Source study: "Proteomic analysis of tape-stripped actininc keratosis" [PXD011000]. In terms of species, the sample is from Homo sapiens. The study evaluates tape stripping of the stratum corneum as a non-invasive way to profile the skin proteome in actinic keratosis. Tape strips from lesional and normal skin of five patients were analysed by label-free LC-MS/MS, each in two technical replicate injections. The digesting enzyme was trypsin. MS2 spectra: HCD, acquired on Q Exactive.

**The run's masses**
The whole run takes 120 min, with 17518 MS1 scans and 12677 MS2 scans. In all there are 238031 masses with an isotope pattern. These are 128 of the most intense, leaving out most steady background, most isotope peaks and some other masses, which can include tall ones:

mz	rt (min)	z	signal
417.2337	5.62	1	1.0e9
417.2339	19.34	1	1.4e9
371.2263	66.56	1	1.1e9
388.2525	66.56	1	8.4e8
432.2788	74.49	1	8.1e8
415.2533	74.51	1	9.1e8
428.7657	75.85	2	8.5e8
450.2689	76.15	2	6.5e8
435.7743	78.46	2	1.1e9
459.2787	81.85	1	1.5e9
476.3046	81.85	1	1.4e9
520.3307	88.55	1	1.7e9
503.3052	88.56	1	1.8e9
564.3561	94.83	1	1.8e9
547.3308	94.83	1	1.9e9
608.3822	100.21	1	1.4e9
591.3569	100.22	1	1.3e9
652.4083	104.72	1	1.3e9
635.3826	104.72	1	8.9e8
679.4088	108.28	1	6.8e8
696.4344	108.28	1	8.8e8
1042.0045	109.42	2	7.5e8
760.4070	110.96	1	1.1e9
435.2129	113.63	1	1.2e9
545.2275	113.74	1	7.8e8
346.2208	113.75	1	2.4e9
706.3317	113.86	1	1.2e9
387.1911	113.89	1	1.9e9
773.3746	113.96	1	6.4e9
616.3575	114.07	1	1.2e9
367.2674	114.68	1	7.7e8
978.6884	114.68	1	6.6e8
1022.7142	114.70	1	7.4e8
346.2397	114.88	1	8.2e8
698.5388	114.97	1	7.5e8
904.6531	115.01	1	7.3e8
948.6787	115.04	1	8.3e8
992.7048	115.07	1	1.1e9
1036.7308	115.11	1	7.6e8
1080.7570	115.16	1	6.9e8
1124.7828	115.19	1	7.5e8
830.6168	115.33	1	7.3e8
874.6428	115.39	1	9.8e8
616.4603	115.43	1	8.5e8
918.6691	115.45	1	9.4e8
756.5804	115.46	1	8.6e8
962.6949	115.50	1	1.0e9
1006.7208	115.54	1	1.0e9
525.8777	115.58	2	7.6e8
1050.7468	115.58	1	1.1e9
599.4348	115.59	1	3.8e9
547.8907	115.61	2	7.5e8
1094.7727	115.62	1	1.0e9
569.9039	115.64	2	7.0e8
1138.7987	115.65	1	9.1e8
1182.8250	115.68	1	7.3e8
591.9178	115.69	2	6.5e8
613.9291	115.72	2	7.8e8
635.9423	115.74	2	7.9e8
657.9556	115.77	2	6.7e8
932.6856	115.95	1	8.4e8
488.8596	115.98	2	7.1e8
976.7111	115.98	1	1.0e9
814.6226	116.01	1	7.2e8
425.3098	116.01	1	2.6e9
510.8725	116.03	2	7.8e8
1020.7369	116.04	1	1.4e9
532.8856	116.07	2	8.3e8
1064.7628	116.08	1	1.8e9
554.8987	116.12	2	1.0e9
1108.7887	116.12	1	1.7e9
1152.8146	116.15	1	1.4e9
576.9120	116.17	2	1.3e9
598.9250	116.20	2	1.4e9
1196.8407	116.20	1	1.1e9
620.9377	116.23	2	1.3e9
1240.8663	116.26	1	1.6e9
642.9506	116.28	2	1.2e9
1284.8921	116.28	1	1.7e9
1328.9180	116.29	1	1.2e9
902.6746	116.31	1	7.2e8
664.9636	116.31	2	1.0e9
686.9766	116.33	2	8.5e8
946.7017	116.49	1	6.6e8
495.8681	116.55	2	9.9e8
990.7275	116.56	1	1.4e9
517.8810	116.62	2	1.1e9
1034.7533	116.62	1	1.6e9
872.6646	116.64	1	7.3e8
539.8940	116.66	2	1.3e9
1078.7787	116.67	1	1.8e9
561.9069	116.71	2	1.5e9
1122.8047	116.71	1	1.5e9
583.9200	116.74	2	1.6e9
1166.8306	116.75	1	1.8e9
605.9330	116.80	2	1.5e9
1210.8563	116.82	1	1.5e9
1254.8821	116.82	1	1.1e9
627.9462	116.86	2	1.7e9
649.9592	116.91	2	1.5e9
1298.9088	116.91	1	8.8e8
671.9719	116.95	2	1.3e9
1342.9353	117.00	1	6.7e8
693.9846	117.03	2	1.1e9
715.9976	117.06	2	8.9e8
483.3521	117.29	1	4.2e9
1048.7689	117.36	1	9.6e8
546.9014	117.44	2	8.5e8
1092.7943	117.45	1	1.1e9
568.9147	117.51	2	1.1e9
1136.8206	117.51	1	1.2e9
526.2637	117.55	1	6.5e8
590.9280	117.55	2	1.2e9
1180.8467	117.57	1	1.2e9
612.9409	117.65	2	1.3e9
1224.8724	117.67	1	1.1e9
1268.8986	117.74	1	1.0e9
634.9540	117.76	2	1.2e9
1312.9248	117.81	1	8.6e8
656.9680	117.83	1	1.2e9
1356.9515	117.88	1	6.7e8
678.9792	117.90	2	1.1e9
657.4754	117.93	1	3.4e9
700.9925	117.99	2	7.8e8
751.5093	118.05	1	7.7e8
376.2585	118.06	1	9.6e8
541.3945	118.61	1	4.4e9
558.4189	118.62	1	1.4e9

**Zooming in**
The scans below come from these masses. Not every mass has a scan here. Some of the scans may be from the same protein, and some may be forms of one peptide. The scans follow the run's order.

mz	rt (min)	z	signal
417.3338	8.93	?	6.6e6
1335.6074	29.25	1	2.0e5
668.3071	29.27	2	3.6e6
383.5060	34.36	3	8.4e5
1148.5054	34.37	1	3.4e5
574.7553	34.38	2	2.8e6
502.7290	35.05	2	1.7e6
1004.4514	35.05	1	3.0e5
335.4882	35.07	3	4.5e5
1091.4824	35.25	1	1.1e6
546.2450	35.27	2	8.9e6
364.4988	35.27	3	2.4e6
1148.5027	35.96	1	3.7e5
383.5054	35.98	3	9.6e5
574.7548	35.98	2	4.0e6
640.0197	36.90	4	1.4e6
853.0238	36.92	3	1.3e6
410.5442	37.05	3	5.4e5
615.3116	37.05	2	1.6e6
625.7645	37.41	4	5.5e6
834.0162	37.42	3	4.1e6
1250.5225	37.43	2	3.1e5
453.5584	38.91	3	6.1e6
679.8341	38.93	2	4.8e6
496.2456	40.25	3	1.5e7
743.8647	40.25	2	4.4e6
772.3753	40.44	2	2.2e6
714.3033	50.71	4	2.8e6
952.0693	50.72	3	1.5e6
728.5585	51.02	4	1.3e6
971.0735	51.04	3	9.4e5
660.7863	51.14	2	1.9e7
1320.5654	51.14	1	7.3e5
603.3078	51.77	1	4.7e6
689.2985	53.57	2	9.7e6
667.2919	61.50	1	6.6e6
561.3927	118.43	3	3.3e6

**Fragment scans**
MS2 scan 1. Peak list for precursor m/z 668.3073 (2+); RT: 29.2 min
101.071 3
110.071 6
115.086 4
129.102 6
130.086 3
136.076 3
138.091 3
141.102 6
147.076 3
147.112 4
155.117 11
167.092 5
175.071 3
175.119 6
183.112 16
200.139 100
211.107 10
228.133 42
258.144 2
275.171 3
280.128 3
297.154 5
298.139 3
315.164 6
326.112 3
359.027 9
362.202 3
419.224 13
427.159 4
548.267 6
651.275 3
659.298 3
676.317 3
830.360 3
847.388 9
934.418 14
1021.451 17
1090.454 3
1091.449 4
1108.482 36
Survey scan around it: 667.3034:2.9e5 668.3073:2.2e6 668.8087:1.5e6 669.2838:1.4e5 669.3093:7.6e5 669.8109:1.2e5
Potential peptides:
1. NLSSSGNQEGSQK [secure, 99%]
Fragment ions: 200.14 [a2], 228.13 [b2], 1108.48 [y11], 1021.45 [y10], 934.42 [y9], 419.22 [y4], 211.11 [b2-NH3], 847.39 [y8], 548.27 [y5], 315.16 [b3], 129.10 [y1-H2O], 297.15 [b3-H2O], 147.11 [y1], 1091.45 [y11-NH3], 676.32 [y6], 298.14 [b3-NH3], 101.07 [immonium Q], 362.20 [y3], 659.30 [precursor-H2O 2+], 830.36 [y8-NH3], 147.08 [internal SS-CO], 130.09 [y1-NH3], 175.07 [internal SS], 275.17 [y2], 258.14 [y2-NH3]

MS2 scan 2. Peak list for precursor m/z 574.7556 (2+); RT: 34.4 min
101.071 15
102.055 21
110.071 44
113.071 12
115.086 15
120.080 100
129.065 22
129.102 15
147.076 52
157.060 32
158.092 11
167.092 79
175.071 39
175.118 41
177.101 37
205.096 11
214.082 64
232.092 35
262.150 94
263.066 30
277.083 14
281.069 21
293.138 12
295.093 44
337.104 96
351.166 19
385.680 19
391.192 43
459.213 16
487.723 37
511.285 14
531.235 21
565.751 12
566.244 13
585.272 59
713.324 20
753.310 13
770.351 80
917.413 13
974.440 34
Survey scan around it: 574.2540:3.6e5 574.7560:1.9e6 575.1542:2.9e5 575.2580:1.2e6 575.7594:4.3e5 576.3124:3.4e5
Potential peptides:
1. SSGFGQH[+57.0215]ESR [probable, 90%]
Fragment ions: 120.08 [immonium F], 262.15 [y2], 770.35 [y6], 214.08 [b3-H2O], 585.27 [y4], 147.08 [a2], 110.07 [immonium H], 391.19 [y3], 175.12 [y1], 175.07 [b2], 177.10 [internal GF-CO], 487.72 [y8 2+], 232.09 [b3], 974.44 [y8], 157.06 [b2-H2O], 102.06 [immonium E], 531.24 [y9 2+], 713.32 [y5], 385.68 [y6 2+], 459.21 [y7 2+], 101.07 [immonium Q], 566.24 [precursor-NH3 2+], 917.41 [y7], 565.75 [precursor-H2O 2+], 158.09 [y1-NH3], 205.10 [internal GF]

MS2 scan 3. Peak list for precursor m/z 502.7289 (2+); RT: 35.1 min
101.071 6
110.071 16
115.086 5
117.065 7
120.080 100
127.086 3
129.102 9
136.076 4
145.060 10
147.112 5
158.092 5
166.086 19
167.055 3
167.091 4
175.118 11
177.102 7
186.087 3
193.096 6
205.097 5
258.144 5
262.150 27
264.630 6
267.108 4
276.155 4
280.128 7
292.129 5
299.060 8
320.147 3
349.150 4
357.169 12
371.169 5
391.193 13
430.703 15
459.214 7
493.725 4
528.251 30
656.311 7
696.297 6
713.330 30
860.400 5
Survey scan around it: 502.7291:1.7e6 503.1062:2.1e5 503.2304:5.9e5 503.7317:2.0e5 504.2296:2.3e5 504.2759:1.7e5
Relative to scan 2, the neutral mass is about 144.05 Da lighter. Recurring here: that scan's y1, y2 and y3. Moved by the same mass, divided by the ion's charge: scan 2's y9 2+ to 459.21 (y8 2+ here).
Potential peptides:
1. SGFGQHESR [secure, 99%]
Fragment ions: 120.08 [immonium F], 713.33 [y6], 528.25 [y4], 262.15 [y2], 110.07 [immonium H], 430.70 [y7 2+], 391.19 [y3], 357.17 [y6 2+], 175.12 [y1], 145.06 [b2], 117.07 [a2], 177.10 [internal GF-CO], 459.21 [y8 2+], 656.31 [y5], 101.07 [immonium Q], 264.63 [y4 2+], 860.40 [y7], 292.13 [b3], 205.10 [internal GF], 158.09 [y1-NH3], 349.15 [b4], 267.11 [internal HE], 493.73 [precursor-H2O 2+], 186.09 [internal GQ], 320.15 [y5-NH3 2+]

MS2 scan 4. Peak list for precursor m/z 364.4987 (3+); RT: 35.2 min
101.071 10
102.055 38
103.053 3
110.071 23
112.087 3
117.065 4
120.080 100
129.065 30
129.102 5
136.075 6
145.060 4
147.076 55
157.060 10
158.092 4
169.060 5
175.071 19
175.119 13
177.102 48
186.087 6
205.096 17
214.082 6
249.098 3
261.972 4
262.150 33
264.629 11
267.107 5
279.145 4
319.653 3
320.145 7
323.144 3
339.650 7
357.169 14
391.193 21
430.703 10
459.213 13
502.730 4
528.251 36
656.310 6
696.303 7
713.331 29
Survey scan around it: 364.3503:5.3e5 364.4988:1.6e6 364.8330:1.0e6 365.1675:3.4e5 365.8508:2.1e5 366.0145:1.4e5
Compared with scan 2, this peptide measures about 57.02 Da lighter. Shared peaks include that scan's b2, y1, y2 and y3. Shifted by that mass, divided by the ion's charge: scan 2's y4 to 528.25, y5 to 656.31, y6 to 713.33, y6 2+ to 357.17, y7 2+ to 430.70.
Potential peptides:
1. SSGFGQHESR [secure, 99%]
Fragment ions: 120.08 [immonium F], 147.08 [a2], 177.10 [internal GF-CO], 102.06 [immonium E], 528.25 [y4], 262.15 [y2], 713.33 [y6], 110.07 [immonium H], 391.19 [y3], 175.07 [b2], 205.10 [internal GF], 357.17 [y6 2+], 175.12 [y1], 459.21 [y8 2+], 264.63 [y4 2+], 101.07 [immonium Q], 430.70 [y7 2+], 157.06 [b2-H2O], 696.30 [y6-NH3], 320.15 [y5-NH3 2+], 186.09 [internal GQ], 656.31 [y5], 214.08 [b3-H2O], 267.11 [internal HE], 117.07 [internal SG-CO], 158.09 [y1-NH3], 502.73 [y9 2+], 145.06 [internal SG], 249.10 [internal HE-H2O], 319.65 [y5-H2O 2+], 112.09 [immonium R-NH3], 323.14 [internal GQH]

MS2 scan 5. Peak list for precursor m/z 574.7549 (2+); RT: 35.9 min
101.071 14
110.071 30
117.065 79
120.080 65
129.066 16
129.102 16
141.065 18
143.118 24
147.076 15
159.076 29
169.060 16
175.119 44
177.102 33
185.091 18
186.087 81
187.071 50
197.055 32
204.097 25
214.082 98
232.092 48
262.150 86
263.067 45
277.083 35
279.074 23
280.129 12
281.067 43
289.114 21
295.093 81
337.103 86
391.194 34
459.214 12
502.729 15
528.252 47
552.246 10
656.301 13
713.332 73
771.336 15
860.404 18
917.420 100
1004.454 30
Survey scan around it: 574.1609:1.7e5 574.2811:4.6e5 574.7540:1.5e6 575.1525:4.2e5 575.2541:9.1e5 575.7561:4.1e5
The same precursor as scan 2, but 2 min later. A modification may sit on another residue here, which would move the fragments between the two sites. The peaks in common include that scan's y1, y2 and y3.
Potential peptides:
1. [+57.0215]-SSGFGQHESR [probable, 85%]
Fragment ions: 917.42 [y8], 214.08 [b2-H2O], 262.15 [y2], 186.09 [internal GQ], 117.07 [a1], 713.33 [y6], 120.08 [immonium F], 232.09 [b2], 528.25 [y4], 175.12 [y1], 391.19 [y3], 110.07 [immonium H], 1004.45 [y9], 204.10 [a2], 289.11 [b3], 860.40 [y7], 502.73 [y9 2+], 101.07 [immonium Q], 459.21 [y8 2+]

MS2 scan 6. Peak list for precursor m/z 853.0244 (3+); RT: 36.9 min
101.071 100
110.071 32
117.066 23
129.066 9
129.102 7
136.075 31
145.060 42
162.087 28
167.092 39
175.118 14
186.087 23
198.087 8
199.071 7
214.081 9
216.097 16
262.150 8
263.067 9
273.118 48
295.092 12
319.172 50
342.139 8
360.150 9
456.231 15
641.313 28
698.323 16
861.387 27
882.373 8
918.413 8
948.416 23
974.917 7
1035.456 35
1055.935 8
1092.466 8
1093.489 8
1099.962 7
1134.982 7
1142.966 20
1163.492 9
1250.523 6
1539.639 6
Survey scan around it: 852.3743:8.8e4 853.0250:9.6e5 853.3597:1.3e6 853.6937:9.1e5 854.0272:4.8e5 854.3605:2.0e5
Potential peptides:
1. SGQSSYGQH[+57.0215]SSGSSQSSGYGQHGSR [uncertain, 60%]
Fragment ions: 101.07 [immonium Q], 319.17 [y3], 273.12 [b3], 145.06 [b2], 1035.46 [y10], 110.07 [immonium H], 136.08 [immonium Y], 641.31 [y6], 861.39 [y8], 186.09 [internal GQ], 948.42 [y9], 117.07 [a2], 1142.97 [y22 2+], 216.10 [internal QS], 456.23 [y4], 175.12 [y1], 360.15 [b4], 342.14 [b4-H2O], 198.09 [internal QS-H2O], 1055.94 [y20 2+], 262.15 [y2]

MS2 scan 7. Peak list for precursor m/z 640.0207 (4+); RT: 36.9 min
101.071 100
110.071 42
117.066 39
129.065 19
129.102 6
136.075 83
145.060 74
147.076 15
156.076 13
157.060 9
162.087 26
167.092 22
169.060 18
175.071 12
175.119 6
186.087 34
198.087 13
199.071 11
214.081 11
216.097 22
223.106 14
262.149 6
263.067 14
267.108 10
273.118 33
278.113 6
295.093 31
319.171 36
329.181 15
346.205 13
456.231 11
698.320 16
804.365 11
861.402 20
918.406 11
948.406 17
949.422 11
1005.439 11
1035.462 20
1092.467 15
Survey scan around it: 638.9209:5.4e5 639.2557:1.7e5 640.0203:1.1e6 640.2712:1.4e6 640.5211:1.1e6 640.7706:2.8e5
Potential peptides:
1. SGQSSYGQH[+57.0215]SSGSSQSSGYGQHGSR [outside chance, 15%]
2. SGQSSYGQHSSGSSQSSGYGQH[+57.0215]GSR [outside chance, 15%]
Localization is not certain.
Fragment ions for the leading candidate: 101.07 [immonium Q], 136.08 [immonium Y], 145.06 [b2], 110.07 [immonium H], 117.07 [a2], 319.17 [y3], 186.09 [internal GQ], 273.12 [b3], 216.10 [internal QS], 861.40 [y8], 1035.46 [y10], 147.08 [internal SS-CO], 198.09 [internal QS-H2O], 175.07 [internal SS], 456.23 [y4], 804.37 [y7], 157.06 [internal SS-H2O], 175.12 [y1], 278.11 [internal GYG], 262.15 [y2]

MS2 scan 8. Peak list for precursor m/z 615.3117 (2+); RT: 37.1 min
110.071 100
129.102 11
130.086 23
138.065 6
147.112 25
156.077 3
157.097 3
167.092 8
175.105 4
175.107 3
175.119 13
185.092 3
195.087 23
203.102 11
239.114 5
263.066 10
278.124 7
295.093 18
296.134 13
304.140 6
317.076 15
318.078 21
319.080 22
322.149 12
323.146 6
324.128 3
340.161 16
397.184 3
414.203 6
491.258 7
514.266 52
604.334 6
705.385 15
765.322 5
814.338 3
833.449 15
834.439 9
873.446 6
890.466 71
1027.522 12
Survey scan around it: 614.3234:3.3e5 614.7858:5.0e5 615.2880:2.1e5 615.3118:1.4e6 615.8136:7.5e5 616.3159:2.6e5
Potential peptides:
1. TTHGQTINTTR [secure, 99%]
Fragment ions: 110.07 [immonium H], 890.47 [y8], 514.27 [y9 2+], 195.09 [internal HG], 340.16 [b3], 705.39 [y6], 833.45 [y7], 175.12 [y1], 296.13 [internal THG], 322.15 [b3-H2O], 1027.52 [y9], 203.10 [b2], 167.09 [internal HG-CO], 278.12 [internal THG-H2O], 491.26 [y4], 323.15 [internal HGQ], 873.45 [y8-NH3], 604.33 [y5], 239.11 [internal TH], 175.11 [a2], 185.09 [b2-H2O], 397.18 [b4]

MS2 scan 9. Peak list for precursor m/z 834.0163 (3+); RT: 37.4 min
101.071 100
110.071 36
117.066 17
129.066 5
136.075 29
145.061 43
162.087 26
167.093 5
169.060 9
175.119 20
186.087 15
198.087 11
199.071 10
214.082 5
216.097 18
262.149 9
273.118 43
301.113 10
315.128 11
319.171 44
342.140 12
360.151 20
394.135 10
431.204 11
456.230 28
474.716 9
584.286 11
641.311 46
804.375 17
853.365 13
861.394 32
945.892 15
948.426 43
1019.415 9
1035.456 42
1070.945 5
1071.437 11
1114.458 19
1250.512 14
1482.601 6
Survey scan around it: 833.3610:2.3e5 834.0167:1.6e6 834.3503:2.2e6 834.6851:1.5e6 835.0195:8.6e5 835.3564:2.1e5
Potential peptides:
1. SGQSSYGQHSSGSSQSSGYGQHGSR [secure, 99%]
Fragment ions: 101.07 [immonium Q], 641.31 [y6], 319.17 [y3], 948.43 [y9], 145.06 [b2], 273.12 [b3], 1035.46 [y10], 110.07 [immonium H], 861.39 [y8], 136.08 [immonium Y], 456.23 [y4], 360.15 [b4], 175.12 [y1], 1114.46 [y22 2+], 216.10 [internal QS], 117.07 [a2], 804.38 [y7], 186.09 [internal GQ], 853.37 [y17 2+], 342.14 [b4-H2O], 198.09 [internal QS-H2O], 584.29 [y5], 431.20 [y8 2+], 1019.42 [b10], 262.15 [y2], 474.72 [y9 2+], 1070.95 [y21 2+]

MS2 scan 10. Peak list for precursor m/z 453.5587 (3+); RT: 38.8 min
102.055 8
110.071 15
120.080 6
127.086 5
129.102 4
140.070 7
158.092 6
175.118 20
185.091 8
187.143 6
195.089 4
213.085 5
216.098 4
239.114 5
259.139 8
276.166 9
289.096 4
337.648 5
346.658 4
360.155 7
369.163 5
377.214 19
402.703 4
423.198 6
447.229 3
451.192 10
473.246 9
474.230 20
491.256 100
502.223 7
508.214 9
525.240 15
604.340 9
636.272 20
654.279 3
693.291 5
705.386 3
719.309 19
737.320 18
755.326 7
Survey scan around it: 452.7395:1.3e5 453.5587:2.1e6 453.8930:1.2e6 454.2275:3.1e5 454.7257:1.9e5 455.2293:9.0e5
Relative to scan 8, this peptide measures about 129.05 Da heavier. Shared peaks include that scan's y1, y4, y5 and y6.
Potential peptides:
1. ETTHGQTINTTR [secure, 99%]
Fragment ions: 491.26 [y4], 175.12 [y1], 474.23 [y4-NH3], 636.27 [b6-H2O], 377.21 [y3], 737.32 [b7-H2O], 110.07 [immonium H], 451.19 [b4-H2O], 276.17 [y2], 508.21 [b5-H2O], 604.34 [y5], 473.25 [y4-H2O], 259.14 [y2-NH3], 102.06 [a1], 755.33 [b7], 158.09 [y1-NH3], 239.11 [internal TH], 369.16 [b7-H2O 2+], 213.09 [b2-H2O], 195.09 [internal HG], 216.10 [internal NT], 654.28 [b6], 705.39 [y6]

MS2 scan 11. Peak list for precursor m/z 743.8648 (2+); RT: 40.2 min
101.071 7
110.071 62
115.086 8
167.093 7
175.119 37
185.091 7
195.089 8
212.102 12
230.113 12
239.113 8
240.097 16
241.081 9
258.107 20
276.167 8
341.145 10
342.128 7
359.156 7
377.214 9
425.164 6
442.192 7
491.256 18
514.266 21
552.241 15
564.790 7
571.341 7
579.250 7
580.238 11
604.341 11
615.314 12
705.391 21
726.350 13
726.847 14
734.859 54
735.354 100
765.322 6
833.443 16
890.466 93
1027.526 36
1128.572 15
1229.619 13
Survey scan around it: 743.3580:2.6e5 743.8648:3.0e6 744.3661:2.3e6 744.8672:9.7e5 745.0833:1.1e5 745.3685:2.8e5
Relative to scan 10, this peptide measures about 128.06 Da heavier. The peaks in common include that scan's y1, y2, y3, y4, y5 and y6.
Potential peptides:
1. QETTHGQTINTTR [secure, 99%]
Fragment ions: 735.35 [precursor-NH3 2+], 890.47 [y8], 110.07 [immonium H], 734.86 [precursor-H2O 2+], 175.12 [y1], 1027.53 [y9], 514.27 [y9 2+], 705.39 [y6], 258.11 [b2], 491.26 [y4], 240.10 [b2-H2O], 833.44 [y7], 1128.57 [y10], 1229.62 [y11], 230.11 [a2], 615.31 [y11 2+], 580.24 [b5-NH3], 604.34 [y5], 341.15 [b3-H2O], 241.08 [b2-NH3], 377.21 [y3], 276.17 [y2], 195.09 [internal HG], 239.11 [internal TH], 579.25 [b5-H2O], 101.07 [a1], 167.09 [internal HG-CO], 342.13 [b3-NH3], 564.79 [y10 2+], 359.16 [b3], 765.32 [b7-NH3]

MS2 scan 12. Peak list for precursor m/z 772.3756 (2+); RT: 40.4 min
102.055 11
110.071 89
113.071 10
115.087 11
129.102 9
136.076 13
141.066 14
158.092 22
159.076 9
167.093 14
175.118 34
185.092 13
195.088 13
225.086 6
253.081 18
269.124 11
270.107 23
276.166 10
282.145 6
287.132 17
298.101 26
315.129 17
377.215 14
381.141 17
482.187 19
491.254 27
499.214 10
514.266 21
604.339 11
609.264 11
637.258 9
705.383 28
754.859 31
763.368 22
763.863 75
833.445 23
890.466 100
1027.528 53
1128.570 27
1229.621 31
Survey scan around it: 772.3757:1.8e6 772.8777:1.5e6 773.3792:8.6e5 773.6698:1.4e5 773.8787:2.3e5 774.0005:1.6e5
Potential peptides:
1. [+57.0215]-QETTHGQTINTTR [uncertain, 50%]
2. QE[+57.0215]TTHGQTINTTR [outside chance, 20%]
Localization is not certain.
Fragment ions for the leading candidate: 890.47 [y8], 110.07 [immonium H], 763.86 [precursor-NH3 2+], 1027.53 [y9], 175.12 [y1], 1229.62 [y11], 705.38 [y6], 491.25 [y4], 1128.57 [y10], 298.10 [b2-NH3], 833.45 [y7], 763.37 [precursor-H2O 2+], 158.09 [a1], 514.27 [y9 2+], 287.13 [a2], 315.13 [b2], 167.09 [internal HG-CO], 377.22 [y3], 195.09 [internal HG], 604.34 [y5], 102.06 [immonium E], 499.21 [b4-H2O], 276.17 [y2], 637.26 [b5-NH3]

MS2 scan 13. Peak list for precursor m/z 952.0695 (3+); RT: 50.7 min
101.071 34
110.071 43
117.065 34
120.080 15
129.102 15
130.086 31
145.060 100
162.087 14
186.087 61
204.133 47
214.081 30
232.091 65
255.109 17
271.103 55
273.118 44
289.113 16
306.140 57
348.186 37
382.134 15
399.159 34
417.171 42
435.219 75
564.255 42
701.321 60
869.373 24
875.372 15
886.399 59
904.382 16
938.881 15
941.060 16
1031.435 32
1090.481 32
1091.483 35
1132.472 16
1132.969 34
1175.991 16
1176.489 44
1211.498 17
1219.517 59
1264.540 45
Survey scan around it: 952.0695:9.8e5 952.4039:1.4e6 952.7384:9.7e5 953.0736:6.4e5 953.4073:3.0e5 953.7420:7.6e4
Potential peptides:
1. SGSGQSSGFGQHGSGSGQSSGFGQHESGSGK [secure, 99%]
Fragment ions: 145.06 [b2], 435.22 [y5], 232.09 [b3], 186.09 [internal GQ], 701.32 [y7], 886.40 [y9], 1219.52 [y26 2+], 271.10 [b4-H2O], 204.13 [y2], 1264.54 [y13], 1176.49 [y25 2+ isotope], 273.12 [internal SGQ], 110.07 [immonium H], 417.17 [b5], 564.26 [y6], 348.19 [y4], 1091.48 [y11 isotope], 101.07 [immonium Q], 1132.97 [y24 2+ isotope], 117.07 [a2], 399.16 [b5-H2O], 1090.48 [y11], 130.09 [y1-NH3], 214.08 [b3-H2O], 869.37 [y19 2+], 255.11 [internal SGQ-H2O], 1175.99 [y25 2+], 1132.47 [y24 2+], 289.11 [b4], 129.10 [y1-H2O], 120.08 [immonium F]

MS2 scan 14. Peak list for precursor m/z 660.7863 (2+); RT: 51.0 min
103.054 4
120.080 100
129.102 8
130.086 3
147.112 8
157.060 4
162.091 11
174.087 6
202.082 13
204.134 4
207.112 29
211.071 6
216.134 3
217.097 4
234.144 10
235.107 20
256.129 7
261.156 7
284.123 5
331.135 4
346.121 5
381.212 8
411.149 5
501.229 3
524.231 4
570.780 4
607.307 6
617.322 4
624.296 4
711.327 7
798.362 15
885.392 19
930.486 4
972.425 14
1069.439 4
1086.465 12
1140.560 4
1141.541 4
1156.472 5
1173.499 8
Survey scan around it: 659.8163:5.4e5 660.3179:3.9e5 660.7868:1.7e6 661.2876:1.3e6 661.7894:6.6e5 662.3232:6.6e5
Potential peptides:
1. FSNSSSSNEFSK [secure, 99%]
Fragment ions: 120.08 [immonium F], 207.11 [a2], 235.11 [b2], 885.39 [y8], 798.36 [y7], 972.43 [y9], 202.08 [internal SN], 1086.47 [y10], 234.14 [y2], 147.11 [y1], 381.21 [y3], 1173.50 [y11], 129.10 [y1-H2O], 711.33 [y6], 174.09 [internal SN-CO], 624.30 [y5], 217.10 [b2-H2O], 130.09 [y1-NH3], 216.13 [y2-H2O]

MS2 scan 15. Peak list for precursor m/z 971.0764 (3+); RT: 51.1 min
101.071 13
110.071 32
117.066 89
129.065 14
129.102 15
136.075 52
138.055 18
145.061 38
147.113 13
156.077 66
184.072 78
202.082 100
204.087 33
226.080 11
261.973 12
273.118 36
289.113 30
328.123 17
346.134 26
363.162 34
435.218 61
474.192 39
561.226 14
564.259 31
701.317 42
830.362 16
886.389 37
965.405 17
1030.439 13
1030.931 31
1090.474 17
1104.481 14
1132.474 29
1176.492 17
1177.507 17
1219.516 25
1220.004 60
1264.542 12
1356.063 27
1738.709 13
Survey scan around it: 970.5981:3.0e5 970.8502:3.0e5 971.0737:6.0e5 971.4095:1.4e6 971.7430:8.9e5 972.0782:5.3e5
Compared with scan 13, the neutral mass is about 57.02 Da heavier. Shared peaks include that scan's y5, y6, y7, y9, y11, y13, y24 2+ and y26 2+. Shifted by that mass: scan 13's b2 to 202.08, b3 to 289.11, b4 to 346.13, b5 to 474.19.
Potential peptides:
1. [+57.0215]-SGSGQSSGFGQHGSGSGQSSGFGQHESGSGK [probable, 90%]
Fragment ions: 202.08 [b2], 117.07 [a1], 184.07 [b2-H2O], 435.22 [y5], 701.32 [y7], 474.19 [b5], 145.06 [b1], 886.39 [y9], 273.12 [internal SGQ], 110.07 [immonium H], 564.26 [y6], 289.11 [b3], 1132.47 [y24 2+], 346.13 [b4], 1219.52 [y26 2+], 965.41 [precursor-NH3 3+], 1177.51 [y12], 328.12 [b4-H2O], 1090.47 [y11], 129.10 [y1-H2O], 561.23 [b6], 101.07 [immonium Q], 147.11 [y1], 1030.44 [y22 2+], 1264.54 [y13]

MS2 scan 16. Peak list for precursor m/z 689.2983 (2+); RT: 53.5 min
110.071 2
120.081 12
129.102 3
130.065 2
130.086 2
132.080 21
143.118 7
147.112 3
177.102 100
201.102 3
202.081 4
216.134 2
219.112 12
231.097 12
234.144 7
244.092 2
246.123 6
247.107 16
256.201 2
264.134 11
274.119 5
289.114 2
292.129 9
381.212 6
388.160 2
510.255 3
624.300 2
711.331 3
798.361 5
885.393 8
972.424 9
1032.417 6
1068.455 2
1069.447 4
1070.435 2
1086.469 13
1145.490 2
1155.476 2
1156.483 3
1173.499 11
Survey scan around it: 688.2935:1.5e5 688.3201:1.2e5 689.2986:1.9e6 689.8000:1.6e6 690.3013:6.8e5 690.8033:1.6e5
Relative to scan 14, the neutral mass is about 57.02 Da heavier. Shared peaks include that scan's y3, y5, y6, y7, y8, y9, y10 and y11. Shifted by that mass: scan 14's b2 to 292.13.
Potential peptides:
1. [+57.0215]-FSNSSSSNEFSK [favoured, 75%]
Fragment ions: 177.10 [a1], 1086.47 [y10], 120.08 [immonium F], 1173.50 [y11], 264.13 [a2], 972.42 [y9], 292.13 [b2], 885.39 [y8], 234.14 [y2], 381.21 [y3], 274.12 [b2-H2O], 798.36 [y7], 1069.45 [y10-NH3], 202.08 [internal SN], 147.11 [y1], 711.33 [y6], 1156.48 [y11-NH3], 129.10 [y1-H2O], 510.26 [y4], 388.16 [b3-H2O], 244.09 [internal NE], 624.30 [y5], 216.13 [y2-H2O], 289.11 [internal SNS], 1068.46 [y10-H2O], 130.09 [y1-NH3]

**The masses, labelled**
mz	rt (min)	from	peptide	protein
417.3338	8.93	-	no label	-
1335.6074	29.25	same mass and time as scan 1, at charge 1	NLSSSGNQEGSQK	FLG2
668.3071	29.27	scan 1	NLSSSGNQEGSQK	FLG2
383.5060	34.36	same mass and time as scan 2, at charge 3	SSGFGQH[+57.0215]ESR	FLG2
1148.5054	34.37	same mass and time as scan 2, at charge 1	SSGFGQH[+57.0215]ESR	FLG2
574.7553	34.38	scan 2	SSGFGQH[+57.0215]ESR	FLG2
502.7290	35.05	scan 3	SGFGQHESR	FLG2
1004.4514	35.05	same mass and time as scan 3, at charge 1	SGFGQHESR	FLG2
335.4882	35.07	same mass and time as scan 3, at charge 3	SGFGQHESR	FLG2
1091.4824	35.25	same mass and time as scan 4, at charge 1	SSGFGQHESR	FLG2
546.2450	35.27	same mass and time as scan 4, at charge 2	SSGFGQHESR	FLG2
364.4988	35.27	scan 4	SSGFGQHESR	FLG2
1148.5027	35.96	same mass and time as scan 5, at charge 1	[+57.0215]-SSGFGQHESR	FLG2
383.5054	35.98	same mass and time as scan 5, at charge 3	[+57.0215]-SSGFGQHESR	FLG2
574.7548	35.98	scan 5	[+57.0215]-SSGFGQHESR	FLG2
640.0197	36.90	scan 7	SGQSSYGQH[+57.0215]SSGSSQSSGYGQHGSR (only a guess)	FLG2, if the peptide is right
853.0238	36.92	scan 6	SGQSSYGQH[+57.0215]SSGSSQSSGYGQHGSR (uncertain)	FLG2, if the peptide is right
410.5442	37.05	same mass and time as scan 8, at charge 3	TTHGQTINTTR	FLG2
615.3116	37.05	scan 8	TTHGQTINTTR	FLG2
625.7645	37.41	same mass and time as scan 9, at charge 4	SGQSSYGQHSSGSSQSSGYGQHGSR	FLG2
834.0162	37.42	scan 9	SGQSSYGQHSSGSSQSSGYGQHGSR	FLG2
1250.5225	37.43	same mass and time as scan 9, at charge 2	SGQSSYGQHSSGSSQSSGYGQHGSR	FLG2
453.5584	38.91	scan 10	ETTHGQTINTTR	FLG2
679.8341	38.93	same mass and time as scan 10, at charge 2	ETTHGQTINTTR	FLG2
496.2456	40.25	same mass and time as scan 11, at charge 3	QETTHGQTINTTR	FLG2
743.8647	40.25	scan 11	QETTHGQTINTTR	FLG2
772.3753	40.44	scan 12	[+57.0215]-QETTHGQTINTTR (only a guess)	FLG2, if the peptide is right
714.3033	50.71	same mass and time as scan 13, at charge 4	SGSGQSSGFGQHGSGSGQSSGFGQHESGSGK	FLG2
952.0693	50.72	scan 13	SGSGQSSGFGQHGSGSGQSSGFGQHESGSGK	FLG2
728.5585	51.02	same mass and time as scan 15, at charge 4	[+57.0215]-SGSGQSSGFGQHGSGSGQSSGFGQHESGSGK	FLG2
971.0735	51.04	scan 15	[+57.0215]-SGSGQSSGFGQHGSGSGQSSGFGQHESGSGK	FLG2
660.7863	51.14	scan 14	FSNSSSSNEFSK	FLG2
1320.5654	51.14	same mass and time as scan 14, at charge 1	FSNSSSSNEFSK	FLG2
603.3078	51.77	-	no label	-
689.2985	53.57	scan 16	[+57.0215]-FSNSSSSNEFSK (uncertain)	FLG2, if the peptide is right
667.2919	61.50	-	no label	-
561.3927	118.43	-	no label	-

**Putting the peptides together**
- Scans 1, 2, 3, 4, 5, 8, 9, 10, 11, 13, 14 and 15: 9 peptides of Filaggrin-2 (FLG2, Q5D862). These scans cover residues 167-179, 404-415, 528-537, 613-637, 953-983 and 1236-1248 of its 2391 residues. Scans 6, 7, 12 and 16 may belong here too.